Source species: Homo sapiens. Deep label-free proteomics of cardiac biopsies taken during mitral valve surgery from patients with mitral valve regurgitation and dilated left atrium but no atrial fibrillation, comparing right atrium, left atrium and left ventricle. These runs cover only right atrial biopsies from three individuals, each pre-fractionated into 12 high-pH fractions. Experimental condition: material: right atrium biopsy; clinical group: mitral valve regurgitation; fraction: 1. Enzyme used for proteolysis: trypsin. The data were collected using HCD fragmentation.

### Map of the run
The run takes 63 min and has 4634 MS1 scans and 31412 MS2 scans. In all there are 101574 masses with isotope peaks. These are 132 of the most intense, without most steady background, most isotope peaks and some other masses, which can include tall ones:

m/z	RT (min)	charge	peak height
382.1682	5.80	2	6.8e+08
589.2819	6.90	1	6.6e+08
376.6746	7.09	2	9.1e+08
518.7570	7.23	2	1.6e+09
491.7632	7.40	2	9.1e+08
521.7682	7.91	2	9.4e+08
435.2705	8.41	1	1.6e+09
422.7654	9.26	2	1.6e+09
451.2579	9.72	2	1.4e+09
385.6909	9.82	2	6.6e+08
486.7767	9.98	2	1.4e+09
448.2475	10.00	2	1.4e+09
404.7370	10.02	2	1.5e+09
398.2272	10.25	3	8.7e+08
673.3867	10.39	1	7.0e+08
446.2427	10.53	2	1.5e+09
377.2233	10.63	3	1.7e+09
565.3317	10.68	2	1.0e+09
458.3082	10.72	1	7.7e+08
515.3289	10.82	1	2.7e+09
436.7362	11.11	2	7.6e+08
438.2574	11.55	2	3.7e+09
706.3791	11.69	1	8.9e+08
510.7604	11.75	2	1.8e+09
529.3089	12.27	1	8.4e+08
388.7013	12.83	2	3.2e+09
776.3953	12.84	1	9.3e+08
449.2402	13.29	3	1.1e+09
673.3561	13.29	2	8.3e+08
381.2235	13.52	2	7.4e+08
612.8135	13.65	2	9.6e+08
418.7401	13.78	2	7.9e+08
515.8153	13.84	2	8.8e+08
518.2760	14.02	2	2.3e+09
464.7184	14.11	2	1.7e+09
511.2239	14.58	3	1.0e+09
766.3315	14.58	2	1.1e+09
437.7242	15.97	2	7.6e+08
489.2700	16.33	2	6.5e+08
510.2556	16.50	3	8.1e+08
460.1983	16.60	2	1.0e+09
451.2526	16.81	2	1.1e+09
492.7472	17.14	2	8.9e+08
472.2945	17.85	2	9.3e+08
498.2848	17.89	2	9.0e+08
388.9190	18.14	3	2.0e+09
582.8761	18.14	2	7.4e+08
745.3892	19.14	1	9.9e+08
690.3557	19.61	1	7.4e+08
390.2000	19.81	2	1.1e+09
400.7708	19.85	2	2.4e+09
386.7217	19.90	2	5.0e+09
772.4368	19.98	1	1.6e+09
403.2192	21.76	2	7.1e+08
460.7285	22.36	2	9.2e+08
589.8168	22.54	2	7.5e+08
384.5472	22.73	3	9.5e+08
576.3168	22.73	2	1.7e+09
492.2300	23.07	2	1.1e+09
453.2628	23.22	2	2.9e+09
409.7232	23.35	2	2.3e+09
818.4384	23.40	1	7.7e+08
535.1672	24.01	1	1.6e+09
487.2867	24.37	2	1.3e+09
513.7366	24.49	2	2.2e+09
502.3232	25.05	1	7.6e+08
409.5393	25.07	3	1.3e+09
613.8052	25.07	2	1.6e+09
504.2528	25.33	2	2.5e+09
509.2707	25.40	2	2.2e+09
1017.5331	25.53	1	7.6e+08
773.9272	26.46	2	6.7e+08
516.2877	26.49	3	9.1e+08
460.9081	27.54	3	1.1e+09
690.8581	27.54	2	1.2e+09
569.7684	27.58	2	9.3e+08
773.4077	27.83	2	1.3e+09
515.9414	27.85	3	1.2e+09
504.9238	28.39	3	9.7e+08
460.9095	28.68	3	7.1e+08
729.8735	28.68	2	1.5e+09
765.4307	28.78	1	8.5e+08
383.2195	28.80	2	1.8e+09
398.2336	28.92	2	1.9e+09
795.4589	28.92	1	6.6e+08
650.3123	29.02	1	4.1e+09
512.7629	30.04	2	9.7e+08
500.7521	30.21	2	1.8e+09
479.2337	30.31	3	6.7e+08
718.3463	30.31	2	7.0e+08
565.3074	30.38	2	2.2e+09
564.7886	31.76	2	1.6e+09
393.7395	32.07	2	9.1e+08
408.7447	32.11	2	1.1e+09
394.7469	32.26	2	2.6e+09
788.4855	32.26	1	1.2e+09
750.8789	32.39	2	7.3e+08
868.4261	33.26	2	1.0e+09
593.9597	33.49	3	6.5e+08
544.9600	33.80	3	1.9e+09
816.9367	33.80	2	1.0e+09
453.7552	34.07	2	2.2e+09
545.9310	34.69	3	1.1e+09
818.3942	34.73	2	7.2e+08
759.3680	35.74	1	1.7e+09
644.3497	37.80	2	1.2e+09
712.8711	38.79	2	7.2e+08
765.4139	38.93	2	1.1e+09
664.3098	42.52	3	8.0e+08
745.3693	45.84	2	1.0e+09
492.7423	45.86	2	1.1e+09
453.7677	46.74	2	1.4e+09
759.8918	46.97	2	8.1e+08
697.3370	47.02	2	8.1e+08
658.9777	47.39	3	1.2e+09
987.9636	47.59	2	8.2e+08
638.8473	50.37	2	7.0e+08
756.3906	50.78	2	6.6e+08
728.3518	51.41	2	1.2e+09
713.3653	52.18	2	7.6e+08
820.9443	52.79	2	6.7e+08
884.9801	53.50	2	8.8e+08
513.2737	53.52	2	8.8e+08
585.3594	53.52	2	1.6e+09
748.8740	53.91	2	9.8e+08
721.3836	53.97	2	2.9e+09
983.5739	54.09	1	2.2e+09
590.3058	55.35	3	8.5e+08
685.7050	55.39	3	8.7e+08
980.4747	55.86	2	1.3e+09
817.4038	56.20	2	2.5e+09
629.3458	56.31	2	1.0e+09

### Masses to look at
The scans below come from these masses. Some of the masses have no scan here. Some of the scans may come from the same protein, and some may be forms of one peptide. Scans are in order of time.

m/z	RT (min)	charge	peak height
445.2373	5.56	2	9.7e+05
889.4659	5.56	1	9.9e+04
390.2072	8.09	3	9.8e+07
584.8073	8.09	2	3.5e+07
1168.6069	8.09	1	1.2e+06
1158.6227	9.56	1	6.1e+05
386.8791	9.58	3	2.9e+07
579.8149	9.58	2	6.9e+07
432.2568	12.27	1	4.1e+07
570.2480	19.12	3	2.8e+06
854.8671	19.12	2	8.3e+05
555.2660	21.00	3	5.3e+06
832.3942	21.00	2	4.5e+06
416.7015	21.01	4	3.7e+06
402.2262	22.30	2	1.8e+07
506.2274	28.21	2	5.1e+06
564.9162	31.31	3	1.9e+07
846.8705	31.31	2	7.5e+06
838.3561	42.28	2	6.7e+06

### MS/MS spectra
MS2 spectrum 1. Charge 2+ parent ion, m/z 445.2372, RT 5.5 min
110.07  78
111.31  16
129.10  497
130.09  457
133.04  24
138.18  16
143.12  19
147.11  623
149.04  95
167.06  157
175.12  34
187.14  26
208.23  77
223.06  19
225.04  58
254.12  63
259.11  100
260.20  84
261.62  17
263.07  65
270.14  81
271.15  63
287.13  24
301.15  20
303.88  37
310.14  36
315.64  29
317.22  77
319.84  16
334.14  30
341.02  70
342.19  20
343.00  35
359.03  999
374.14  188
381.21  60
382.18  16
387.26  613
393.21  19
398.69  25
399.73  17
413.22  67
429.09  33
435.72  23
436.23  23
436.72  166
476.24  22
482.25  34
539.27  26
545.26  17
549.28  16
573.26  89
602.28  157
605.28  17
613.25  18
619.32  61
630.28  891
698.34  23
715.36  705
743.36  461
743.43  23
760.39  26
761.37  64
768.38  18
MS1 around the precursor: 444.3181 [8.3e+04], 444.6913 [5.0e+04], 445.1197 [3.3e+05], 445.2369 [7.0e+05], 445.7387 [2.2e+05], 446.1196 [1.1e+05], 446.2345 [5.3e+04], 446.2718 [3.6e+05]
Best candidate: NRAAC[Carbamidomethyl]GLK
Est. probability: 99%
Source protein: Protein unc-45 homolog B (UNC45B, Q8IWX7)
Peak labels: 129.10 y1-H2O, 130.09 y1-NH3, 133.04 imm. C(cam), 147.11 y1, 254.12 b2-NH3, 260.20 y2, 271.15 b2, 287.13 b5²⁺, 315.64 b6²⁺, 317.22 y3, 342.19 b3, 413.22 b4, 436.23 p-H2O²⁺, 436.72 p-NH3²⁺, 545.26 a5, 573.26 b5, 602.28 a6, 613.25 b6-NH3, 619.32 y6, 630.28 b6, 715.36 a7, 743.36 b7

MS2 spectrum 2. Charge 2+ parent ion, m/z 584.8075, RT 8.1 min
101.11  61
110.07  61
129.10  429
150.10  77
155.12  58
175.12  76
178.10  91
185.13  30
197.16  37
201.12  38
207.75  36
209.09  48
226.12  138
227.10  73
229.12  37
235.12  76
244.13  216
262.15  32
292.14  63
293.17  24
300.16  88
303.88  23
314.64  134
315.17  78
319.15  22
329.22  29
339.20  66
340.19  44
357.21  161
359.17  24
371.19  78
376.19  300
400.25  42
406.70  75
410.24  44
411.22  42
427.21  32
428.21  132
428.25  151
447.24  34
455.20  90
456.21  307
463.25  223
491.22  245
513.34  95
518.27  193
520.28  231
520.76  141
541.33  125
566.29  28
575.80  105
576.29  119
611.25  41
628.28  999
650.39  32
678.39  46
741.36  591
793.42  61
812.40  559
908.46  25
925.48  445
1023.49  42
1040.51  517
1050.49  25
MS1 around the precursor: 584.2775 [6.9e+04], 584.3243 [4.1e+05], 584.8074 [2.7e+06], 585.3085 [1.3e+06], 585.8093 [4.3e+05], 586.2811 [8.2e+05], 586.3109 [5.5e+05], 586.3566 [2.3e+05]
Best candidate: KDLAIHDNSR
Est. probability: 99%
Source protein: Protein unc-45 homolog B (UNC45B, Q8IWX7)
Peak labels: 101.11 a1, 110.07 imm. H, 175.12 y1, 185.13 LA internal, 201.12 DL-CO internal, 226.12 b2-H2O, 227.10 b2-NH3, 229.12 DL internal, 244.13 b2, 262.15 y2, 300.16 DLA internal, 314.64 y5²⁺, 329.22 a3, 339.20 b3-H2O, 340.19 b3-NH3, 357.21 b3, 359.17 y3-NH3, 371.19 y6²⁺, 376.19 y3, 400.25 a4, 406.70 y7²⁺, 410.24 b4-H2O, 411.22 b4-NH3, 428.25 b4, 463.25 y8²⁺, 491.22 y4, 513.34 a5, 520.76 y9²⁺, 541.33 b5, 575.80 p-H2O²⁺, 576.29 p-NH3²⁺, 611.25 y5-NH3, 628.28 y5, 650.39 a6, 678.39 b6, 741.36 y6, 793.42 b7, 812.40 y7, 908.46 y8-NH3, 925.48 y8, 1023.49 y9-NH3, 1040.51 y9

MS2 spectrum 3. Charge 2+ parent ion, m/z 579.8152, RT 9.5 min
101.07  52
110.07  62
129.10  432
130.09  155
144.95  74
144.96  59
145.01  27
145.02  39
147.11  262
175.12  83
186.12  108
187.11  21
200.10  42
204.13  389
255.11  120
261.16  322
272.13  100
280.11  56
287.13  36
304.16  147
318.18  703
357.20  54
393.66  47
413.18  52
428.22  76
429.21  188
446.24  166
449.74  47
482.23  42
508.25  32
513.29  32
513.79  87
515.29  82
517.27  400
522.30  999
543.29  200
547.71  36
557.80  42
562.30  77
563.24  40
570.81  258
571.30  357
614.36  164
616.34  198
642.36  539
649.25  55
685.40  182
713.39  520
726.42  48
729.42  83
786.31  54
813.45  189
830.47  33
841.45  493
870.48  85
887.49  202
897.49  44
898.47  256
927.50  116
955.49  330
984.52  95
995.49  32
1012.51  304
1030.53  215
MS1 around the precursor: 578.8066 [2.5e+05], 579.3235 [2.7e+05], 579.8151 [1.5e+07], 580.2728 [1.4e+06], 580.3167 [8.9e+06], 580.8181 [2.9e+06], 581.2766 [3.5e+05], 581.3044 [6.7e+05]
Best candidate: DRGTIVAQGGGK
Est. probability: 99%
Source protein: Protein unc-45 homolog B (UNC45B, Q8IWX7)
Peak labels: 101.07 imm. Q, 129.10 y1-H2O, 130.09 y1-NH3, 147.11 y1, 186.12 y2-H2O, 187.11 y2-NH3, 200.10 AQ internal, 204.13 y2, 255.11 b2-NH3, 261.16 y3, 272.13 b2, 318.18 y4, 357.20 b7²⁺, 413.18 b4-NH3, 429.21 y5-NH3, 446.24 y5, 449.74 b9²⁺, 513.29 y11-H2O²⁺, 513.79 y11-NH3²⁺, 515.29 a5, 517.27 y6, 522.30 y11²⁺, 543.29 b5, 570.81 p-H2O²⁺, 571.30 p-NH3²⁺, 614.36 a6, 616.34 y7, 642.36 b6, 685.40 a7, 713.39 b7, 729.42 y8, 813.45 a8, 830.47 y9, 841.45 b8, 870.48 a9, 887.49 y10, 898.47 b9, 927.50 a10, 955.49 b10, 984.52 a11, 995.49 b11-NH3, 1012.51 b11

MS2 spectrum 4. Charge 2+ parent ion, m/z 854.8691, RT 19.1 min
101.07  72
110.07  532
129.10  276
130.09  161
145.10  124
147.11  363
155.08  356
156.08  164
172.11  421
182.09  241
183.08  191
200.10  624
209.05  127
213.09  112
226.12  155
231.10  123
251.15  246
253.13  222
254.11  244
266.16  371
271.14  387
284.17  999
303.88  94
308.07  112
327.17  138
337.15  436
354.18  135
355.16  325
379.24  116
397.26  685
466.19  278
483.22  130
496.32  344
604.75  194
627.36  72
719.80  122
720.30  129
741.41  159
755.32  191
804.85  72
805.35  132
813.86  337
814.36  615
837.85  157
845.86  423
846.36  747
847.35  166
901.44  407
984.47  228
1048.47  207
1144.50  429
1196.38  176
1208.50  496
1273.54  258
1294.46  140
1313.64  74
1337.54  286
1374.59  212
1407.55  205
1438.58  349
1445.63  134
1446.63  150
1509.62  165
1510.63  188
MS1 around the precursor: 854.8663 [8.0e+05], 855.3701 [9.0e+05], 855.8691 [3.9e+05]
Best candidate: QAATEC[Carbamidomethyl]M[Oxidation]C[Carbamidomethyl]NMVLHK
Est. probability: 99%
Source protein: Protein unc-45 homolog B (UNC45B, Q8IWX7)
Peak labels: 101.07 a1, 110.07 imm. H, 129.10 y1-H2O, 130.09 y1-NH3, 147.11 y1, 172.11 a2, 182.09 b2-H2O, 183.08 b2-NH3, 200.10 b2, 213.09 TE-H2O internal, 231.10 TE internal, 251.15 LH internal, 253.13 b3-H2O, 254.11 b3-NH3, 266.16 y2-H2O, 271.14 b3, 284.17 y2, 308.07 C[Carbamidomethyl]M[Oxidation] internal, 354.18 b4-H2O, 355.16 b4-NH3, 379.24 y3-H2O, 397.26 y3, 483.22 b5-H2O, 496.32 y4, 604.75 y9²⁺, 627.36 y5, 719.80 y11²⁺, 720.30 y11²⁺ isotope, 741.41 y6, 755.32 y12²⁺, 845.86 p-H2O²⁺, 846.36 p-NH3²⁺, 901.44 y7, 984.47 y8-CH4SO, 1048.47 y8, 1144.50 y9-CH4SO, 1196.38 b10-NH3, 1208.50 y9, 1273.54 y10-CH4SO, 1294.46 b11-H2O, 1337.54 y10, 1374.59 y11-CH4SO, 1407.55 b12-H2O, 1438.58 y11, 1445.63 y12-CH4SO, 1446.63 y12-CH4SO isotope, 1509.62 y12, 1510.63 y12 isotope

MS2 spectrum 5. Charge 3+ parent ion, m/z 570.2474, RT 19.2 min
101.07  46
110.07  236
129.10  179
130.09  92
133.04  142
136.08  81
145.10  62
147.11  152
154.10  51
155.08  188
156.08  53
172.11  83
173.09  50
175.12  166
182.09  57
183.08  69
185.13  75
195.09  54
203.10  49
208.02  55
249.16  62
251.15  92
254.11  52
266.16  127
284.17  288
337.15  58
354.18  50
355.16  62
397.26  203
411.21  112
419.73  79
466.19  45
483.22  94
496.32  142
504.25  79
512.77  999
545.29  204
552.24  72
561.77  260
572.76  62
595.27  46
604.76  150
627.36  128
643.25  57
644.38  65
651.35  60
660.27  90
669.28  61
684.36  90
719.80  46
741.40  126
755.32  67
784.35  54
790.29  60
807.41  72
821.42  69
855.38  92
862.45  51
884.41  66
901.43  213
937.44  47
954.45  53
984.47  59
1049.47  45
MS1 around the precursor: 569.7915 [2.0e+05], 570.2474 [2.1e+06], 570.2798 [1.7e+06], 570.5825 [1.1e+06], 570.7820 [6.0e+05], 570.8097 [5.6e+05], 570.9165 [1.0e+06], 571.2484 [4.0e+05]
The same neutral mass as scan 4, in a different charge state and at about the same time. Shared peaks include scan 4's y3, y4, y5, y6, y7, y9²⁺, y11²⁺ and y12²⁺.
Best candidate: QAATEC[Carbamidomethyl]M[Oxidation]C[Carbamidomethyl]NMVLHK
Est. probability: 99%
Source protein: Protein unc-45 homolog B (UNC45B, Q8IWX7)
Peak labels: 101.07 a1, 110.07 imm. H, 129.10 y1-H2O, 130.09 y1-NH3, 133.04 imm. C(cam), 147.11 y1, 172.11 a2, 182.09 b2-H2O, 183.08 b2-NH3, 254.11 b3-NH3, 266.16 y2-H2O, 284.17 y2, 354.18 b4-H2O, 355.16 b4-NH3, 397.26 y3, 483.22 b5-H2O, 496.32 y4, 572.76 y9-CH4SO²⁺, 604.76 y9²⁺, 627.36 y5, 643.25 b6-H2O, 660.27 y10-H2O²⁺, 669.28 y10²⁺, 719.80 y11²⁺, 741.40 y6, 755.32 y12²⁺, 790.29 b7-H2O, 884.41 y7-NH3, 901.43 y7, 984.47 y8-CH4SO

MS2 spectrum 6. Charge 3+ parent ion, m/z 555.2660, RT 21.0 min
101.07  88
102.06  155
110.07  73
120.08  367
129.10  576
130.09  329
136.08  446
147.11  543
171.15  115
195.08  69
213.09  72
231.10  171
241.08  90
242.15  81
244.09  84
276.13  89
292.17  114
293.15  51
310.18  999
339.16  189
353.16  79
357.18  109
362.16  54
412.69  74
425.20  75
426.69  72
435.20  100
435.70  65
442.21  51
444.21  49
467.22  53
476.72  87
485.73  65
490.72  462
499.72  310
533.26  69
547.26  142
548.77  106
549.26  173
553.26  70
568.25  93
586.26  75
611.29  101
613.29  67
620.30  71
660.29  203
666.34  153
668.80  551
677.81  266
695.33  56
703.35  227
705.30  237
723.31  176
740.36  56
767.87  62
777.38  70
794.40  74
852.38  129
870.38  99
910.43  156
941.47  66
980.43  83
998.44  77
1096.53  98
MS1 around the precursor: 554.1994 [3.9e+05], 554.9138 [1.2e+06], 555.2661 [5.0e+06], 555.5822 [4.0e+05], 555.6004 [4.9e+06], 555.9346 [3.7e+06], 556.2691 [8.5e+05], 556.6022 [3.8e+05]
Best candidate: EEGNRHFQLQDYK
Est. probability: 99%
Source protein: Protein unc-45 homolog B (UNC45B, Q8IWX7)
Peak labels: 101.07 imm. Q, 102.06 a1, 110.07 imm. H, 120.08 imm. F, 129.10 y1-H2O, 130.09 y1-NH3, 136.08 imm. Y, 147.11 y1, 231.10 a2, 241.08 b2-H2O, 242.15 QL internal, 244.09 QD internal, 276.13 FQ internal, 292.17 y2-H2O, 293.15 y2-NH3, 310.18 y2, 353.16 b6-H2O²⁺, 357.18 LQD internal, 362.16 b6²⁺, 425.20 y3, 426.69 b7-H2O²⁺, 435.70 b7²⁺, 490.72 b8-H2O²⁺, 499.72 b8²⁺, 547.26 b9-H2O²⁺, 549.26 p-H2O³⁺, 553.26 y4, 568.25 b5-H2O, 586.26 b5, 611.29 b10-H2O²⁺, 620.30 b10²⁺, 666.34 y5, 668.80 b11-H2O²⁺, 677.81 b11²⁺, 703.35 y11²⁺, 705.30 b6-H2O, 723.31 b6, 767.87 y12²⁺, 777.38 y6-NH3, 794.40 y6, 852.38 b7-H2O, 870.38 b7, 941.47 y7, 980.43 b8-H2O, 998.44 b8

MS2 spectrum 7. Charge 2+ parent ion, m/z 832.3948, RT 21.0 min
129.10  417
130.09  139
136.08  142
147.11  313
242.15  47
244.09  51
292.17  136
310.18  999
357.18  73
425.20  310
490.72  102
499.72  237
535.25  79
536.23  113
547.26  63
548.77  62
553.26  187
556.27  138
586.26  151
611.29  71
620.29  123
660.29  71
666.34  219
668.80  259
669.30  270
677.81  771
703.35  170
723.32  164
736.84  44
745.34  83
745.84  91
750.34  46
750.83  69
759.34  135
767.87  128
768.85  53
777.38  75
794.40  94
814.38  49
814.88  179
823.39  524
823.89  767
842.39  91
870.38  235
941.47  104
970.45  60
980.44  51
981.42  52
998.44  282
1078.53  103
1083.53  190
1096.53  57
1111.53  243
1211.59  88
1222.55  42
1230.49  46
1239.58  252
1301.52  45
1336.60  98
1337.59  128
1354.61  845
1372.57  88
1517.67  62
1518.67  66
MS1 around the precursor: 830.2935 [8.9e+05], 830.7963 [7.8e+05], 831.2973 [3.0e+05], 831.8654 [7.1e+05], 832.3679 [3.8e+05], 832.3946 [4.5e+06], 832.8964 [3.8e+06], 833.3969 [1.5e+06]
Same neutral mass as scan 6, in a different charge state and at about the same time. The peaks in common include scan 6's y2, y3, y4, y5, y6, y7, y11²⁺ and y12²⁺.
Best candidate: EEGNRHFQLQDYK
Est. probability: 99%
Source protein: Protein unc-45 homolog B (UNC45B, Q8IWX7)
Peak labels: 129.10 y1-H2O, 130.09 y1-NH3, 136.08 imm. Y, 147.11 y1, 242.15 QL internal, 244.09 QD internal, 292.17 y2-H2O, 310.18 y2, 357.18 LQD internal, 425.20 y3, 490.72 b8-H2O²⁺, 499.72 b8²⁺, 535.25 y4-H2O, 536.23 y4-NH3, 547.26 b9-H2O²⁺, 553.26 y4, 556.27 b9²⁺, 586.26 b5, 611.29 b10-H2O²⁺, 620.29 b10²⁺, 666.34 y5, 668.80 b11-H2O²⁺, 669.30 b11-NH3²⁺, 677.81 b11²⁺, 703.35 y11²⁺, 723.32 b6, 750.34 b12-H2O²⁺, 750.83 b12-NH3²⁺, 759.34 b12²⁺, 767.87 y12²⁺, 777.38 y6-NH3, 794.40 y6, 823.39 p-H2O²⁺, 823.89 p-NH3²⁺, 842.39 a7, 870.38 b7, 941.47 y7, 970.45 a8, 980.44 b8-H2O, 981.42 b8-NH3, 998.44 b8, 1078.53 y8, 1083.53 a9, 1111.53 b9, 1211.59 a10, 1222.55 b10-NH3, 1239.58 b10, 1336.60 b11-H2O, 1337.59 b11-NH3, 1354.61 b11, 1517.67 b12, 1518.67 b12 isotope

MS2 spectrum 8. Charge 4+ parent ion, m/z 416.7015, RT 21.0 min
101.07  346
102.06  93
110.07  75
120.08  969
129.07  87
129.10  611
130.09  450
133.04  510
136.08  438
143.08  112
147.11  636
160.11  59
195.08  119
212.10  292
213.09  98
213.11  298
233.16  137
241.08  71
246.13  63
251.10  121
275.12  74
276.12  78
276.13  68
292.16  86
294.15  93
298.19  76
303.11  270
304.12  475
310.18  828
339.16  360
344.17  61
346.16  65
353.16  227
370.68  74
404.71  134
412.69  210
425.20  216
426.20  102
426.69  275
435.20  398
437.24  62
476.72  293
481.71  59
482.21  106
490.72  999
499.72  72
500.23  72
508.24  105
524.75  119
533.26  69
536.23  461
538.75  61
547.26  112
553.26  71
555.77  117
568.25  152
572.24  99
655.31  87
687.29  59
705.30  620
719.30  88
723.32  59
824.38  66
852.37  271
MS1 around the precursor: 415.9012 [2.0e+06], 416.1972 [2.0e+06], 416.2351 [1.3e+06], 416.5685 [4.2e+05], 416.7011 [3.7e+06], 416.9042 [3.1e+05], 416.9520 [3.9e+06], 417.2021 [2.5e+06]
The same neutral mass as scan 6, in a different charge state and at about the same time. Recurring here: that scan's b6, b8²⁺, y1, y2, y3 and y4.
Best candidate: EEGNRHFQLQDYK
Est. probability: 99%
Source protein: Protein unc-45 homolog B (UNC45B, Q8IWX7)
Peak labels: 101.07 imm. Q, 102.06 a1, 110.07 imm. H, 120.08 imm. F, 129.10 y1-H2O, 130.09 y1-NH3, 136.08 imm. Y, 147.11 y1, 213.11 y3²⁺, 241.08 b2-H2O, 276.13 FQ internal, 292.16 y2-H2O, 310.18 y2, 353.16 b6-H2O²⁺, 425.20 y3, 426.69 b7-H2O²⁺, 490.72 b8-H2O²⁺, 499.72 b8²⁺, 500.23 b8²⁺ isotope, 536.23 y4-NH3, 547.26 b9-H2O²⁺, 553.26 y4, 568.25 b5-H2O, 705.30 b6-H2O, 723.32 b6, 852.37 b7-H2O

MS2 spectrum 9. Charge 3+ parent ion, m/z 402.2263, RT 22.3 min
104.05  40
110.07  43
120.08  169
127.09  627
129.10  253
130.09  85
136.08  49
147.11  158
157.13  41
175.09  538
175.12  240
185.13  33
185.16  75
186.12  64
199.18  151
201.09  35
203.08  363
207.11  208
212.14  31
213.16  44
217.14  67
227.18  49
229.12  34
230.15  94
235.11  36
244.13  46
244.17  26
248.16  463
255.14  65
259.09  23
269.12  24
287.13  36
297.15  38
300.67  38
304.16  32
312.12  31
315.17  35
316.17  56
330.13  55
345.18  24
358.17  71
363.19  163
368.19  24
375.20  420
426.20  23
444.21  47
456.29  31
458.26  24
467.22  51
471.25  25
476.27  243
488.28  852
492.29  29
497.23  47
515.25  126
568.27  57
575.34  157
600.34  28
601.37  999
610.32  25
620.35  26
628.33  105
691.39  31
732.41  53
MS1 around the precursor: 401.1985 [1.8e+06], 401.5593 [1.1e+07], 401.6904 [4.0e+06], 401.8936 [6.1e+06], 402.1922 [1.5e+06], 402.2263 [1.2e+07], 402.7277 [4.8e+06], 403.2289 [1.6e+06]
Best candidate: GKEEALVLDTK as its M+2 isotope
Est. probability: 99%
Source protein: Protein unc-45 homolog B (UNC45B, Q8IWX7)
Peak labels: 129.10 y1-H2O, 130.09 y1-NH3, 147.11 y1, 186.12 b2, 230.15 y2-H2O, 248.16 y2, 297.15 b3-H2O, 312.12 EEA-H2O internal, 315.17 b3, 330.13 EEA internal, 345.18 y3-H2O, 363.19 y3, 426.20 b4-H2O, 444.21 b4, 458.26 y4-H2O, 476.27 y4, 497.23 b5-H2O, 515.25 b5, 575.34 y5, 600.34 a6, 610.32 b6-H2O, 628.33 b6

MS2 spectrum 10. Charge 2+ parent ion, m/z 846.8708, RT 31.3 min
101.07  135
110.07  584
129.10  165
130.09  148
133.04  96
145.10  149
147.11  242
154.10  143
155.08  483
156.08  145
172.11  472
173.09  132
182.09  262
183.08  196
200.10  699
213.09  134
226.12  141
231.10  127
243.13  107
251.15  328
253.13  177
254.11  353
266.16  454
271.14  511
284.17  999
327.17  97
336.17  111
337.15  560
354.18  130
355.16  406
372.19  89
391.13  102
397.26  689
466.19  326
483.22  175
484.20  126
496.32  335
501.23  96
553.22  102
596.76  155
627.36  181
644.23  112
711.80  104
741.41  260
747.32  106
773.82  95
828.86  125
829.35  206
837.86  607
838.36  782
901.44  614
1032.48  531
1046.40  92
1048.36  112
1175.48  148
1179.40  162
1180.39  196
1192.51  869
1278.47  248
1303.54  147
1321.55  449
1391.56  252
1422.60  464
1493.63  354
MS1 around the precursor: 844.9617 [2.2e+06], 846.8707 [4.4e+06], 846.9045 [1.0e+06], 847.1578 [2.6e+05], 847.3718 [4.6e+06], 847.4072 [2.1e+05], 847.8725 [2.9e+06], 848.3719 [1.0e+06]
Against scan 5, the neutral mass is about 15.99 Da lighter. The peaks in common include scan 5's y1, y2, y3, y4, y5, y6 and y7. Shifted by that mass, divided by the ion's charge: scan 5's y9²⁺ to 596.76, y11²⁺ to 711.80, y12²⁺ to 747.32.
Best candidate: QAATEC[Carbamidomethyl]MC[Carbamidomethyl]NMVLHK
Est. probability: 99%
Source protein: Protein unc-45 homolog B (UNC45B, Q8IWX7)
Peak labels: 101.07 a1, 110.07 imm. H, 129.10 y1-H2O, 130.09 y1-NH3, 133.04 imm. C(cam), 145.10 AT-CO internal, 147.11 y1, 155.08 AT-H2O internal, 172.11 a2, 173.09 AT internal, 182.09 b2-H2O, 183.08 b2-NH3, 200.10 b2, 213.09 TE-H2O internal, 231.10 TE internal, 251.15 LH internal, 253.13 b3-H2O, 254.11 b3-NH3, 266.16 y2-H2O, 271.14 b3, 284.17 y2, 354.18 b4-H2O, 355.16 b4-NH3, 372.19 b4, 391.13 TEC[Carbamidomethyl] internal, 397.26 y3, 483.22 b5-H2O, 484.20 b5-NH3, 496.32 y4, 501.23 b5, 596.76 y9²⁺, 627.36 y5, 644.23 b6-NH3, 711.80 y11²⁺, 741.41 y6, 747.32 y12²⁺, 773.82 b13²⁺, 837.86 p-H2O²⁺, 838.36 p-NH3²⁺, 901.44 y7, 1032.48 y8, 1048.36 b9-H2O, 1175.48 y9-NH3, 1179.40 b10-H2O, 1180.39 b10-NH3, 1192.51 y9, 1278.47 b11-H2O, 1303.54 y10-H2O, 1321.55 y10, 1391.56 b12-H2O, 1422.60 y11, 1493.63 y12

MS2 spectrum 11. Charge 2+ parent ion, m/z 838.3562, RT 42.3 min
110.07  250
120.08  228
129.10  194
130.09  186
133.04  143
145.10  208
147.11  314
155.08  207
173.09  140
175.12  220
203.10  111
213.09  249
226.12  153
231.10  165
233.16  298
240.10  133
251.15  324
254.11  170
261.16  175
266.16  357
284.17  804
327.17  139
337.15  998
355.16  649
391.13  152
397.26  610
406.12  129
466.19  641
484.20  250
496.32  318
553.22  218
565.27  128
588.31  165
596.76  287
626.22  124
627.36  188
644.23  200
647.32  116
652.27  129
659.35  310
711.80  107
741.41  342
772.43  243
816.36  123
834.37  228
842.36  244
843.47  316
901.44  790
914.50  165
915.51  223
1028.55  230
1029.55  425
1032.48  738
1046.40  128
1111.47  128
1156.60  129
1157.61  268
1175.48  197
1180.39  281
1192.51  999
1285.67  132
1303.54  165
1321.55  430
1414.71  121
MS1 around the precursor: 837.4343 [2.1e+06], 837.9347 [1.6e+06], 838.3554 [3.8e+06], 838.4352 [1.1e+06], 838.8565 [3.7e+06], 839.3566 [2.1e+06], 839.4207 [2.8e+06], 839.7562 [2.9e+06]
Relative to scan 10, this peptide measures about 17.03 Da lighter. Recurring here: that scan's y5, y6, y7, y8, y9, y9²⁺, y10 and y11²⁺. Moved by the same mass: scan 10's b3 to 254.11, b4 to 355.16, b5 to 484.20.
Best candidate: [Gln->pyro-Glu]-QAATEC[Carbamidomethyl]MC[Carbamidomethyl]NMVLHK
Est. probability: 99%
Source protein: Protein unc-45 homolog B (UNC45B, Q8IWX7)
Peak labels: 110.07 imm. H, 129.10 y1-H2O, 130.09 y1-NH3, 133.04 imm. C(cam), 145.10 AT-CO internal, 147.11 y1, 155.08 a2, 173.09 AT internal, 203.10 TE-CO internal, 213.09 TE-H2O internal, 226.12 a3, 231.10 TE internal, 251.15 LH internal, 254.11 b3, 266.16 y2-H2O, 284.17 y2, 327.17 a4, 337.15 b4-H2O, 355.16 b4, 391.13 TEC[Carbamidomethyl] internal, 397.26 y3, 406.12 MC[Carbamidomethyl]N internal, 466.19 b5-H2O, 484.20 b5, 496.32 y4, 596.76 y9²⁺, 626.22 b6-H2O, 627.36 y5, 644.23 b6, 652.27 y10-H2O²⁺, 711.80 y11²⁺, 741.41 y6, 901.44 y7, 1032.48 y8, 1175.48 y9-NH3, 1180.39 b10, 1192.51 y9, 1303.54 y10-H2O, 1321.55 y10
Likely also present: FLEQQNAALAAEVNR, 2+, precursor 837.43. Ions: 175.12 y1, 261.16 b2, 588.31 y5, 659.35 y6, 772.43 y7, 843.47 y8, 914.50 y9, 1028.55 y10, 1156.60 y11

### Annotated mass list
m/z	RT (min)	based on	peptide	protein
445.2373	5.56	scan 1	NRAAC[Carbamidomethyl]GLK	UNC45B
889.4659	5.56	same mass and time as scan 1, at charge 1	NRAAC[Carbamidomethyl]GLK	UNC45B
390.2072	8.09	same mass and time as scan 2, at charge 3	KDLAIHDNSR	UNC45B
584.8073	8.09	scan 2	KDLAIHDNSR	UNC45B
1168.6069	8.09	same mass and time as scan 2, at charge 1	KDLAIHDNSR	UNC45B
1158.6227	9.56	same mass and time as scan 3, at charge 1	DRGTIVAQGGGK	UNC45B
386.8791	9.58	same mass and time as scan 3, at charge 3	DRGTIVAQGGGK	UNC45B
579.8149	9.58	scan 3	DRGTIVAQGGGK	UNC45B
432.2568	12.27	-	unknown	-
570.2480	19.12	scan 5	QAATEC[Carbamidomethyl]M[Oxidation]C[Carbamidomethyl]NMVLHK	UNC45B
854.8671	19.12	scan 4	QAATEC[Carbamidomethyl]M[Oxidation]C[Carbamidomethyl]NMVLHK	UNC45B
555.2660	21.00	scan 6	EEGNRHFQLQDYK	UNC45B
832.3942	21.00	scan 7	EEGNRHFQLQDYK	UNC45B
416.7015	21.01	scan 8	EEGNRHFQLQDYK	UNC45B
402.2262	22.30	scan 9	GKEEALVLDTK as its M+2 isotope	UNC45B
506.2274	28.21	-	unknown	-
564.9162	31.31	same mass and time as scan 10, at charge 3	QAATEC[Carbamidomethyl]MC[Carbamidomethyl]NMVLHK	UNC45B
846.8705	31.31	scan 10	QAATEC[Carbamidomethyl]MC[Carbamidomethyl]NMVLHK	UNC45B
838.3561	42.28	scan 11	[Gln->pyro-Glu]-QAATEC[Carbamidomethyl]MC[Carbamidomethyl]NMVLHK	UNC45B

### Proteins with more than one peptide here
- Scans 1, 2, 3, 4, 5, 6, 7, 8, 9, 10 and 11: 6 peptides of Protein unc-45 homolog B (UNC45B, Q8IWX7). These scans cover residues 11-23, 48-55, 262-272, 310-319, 666-677 and 779-792 of its 931 residues.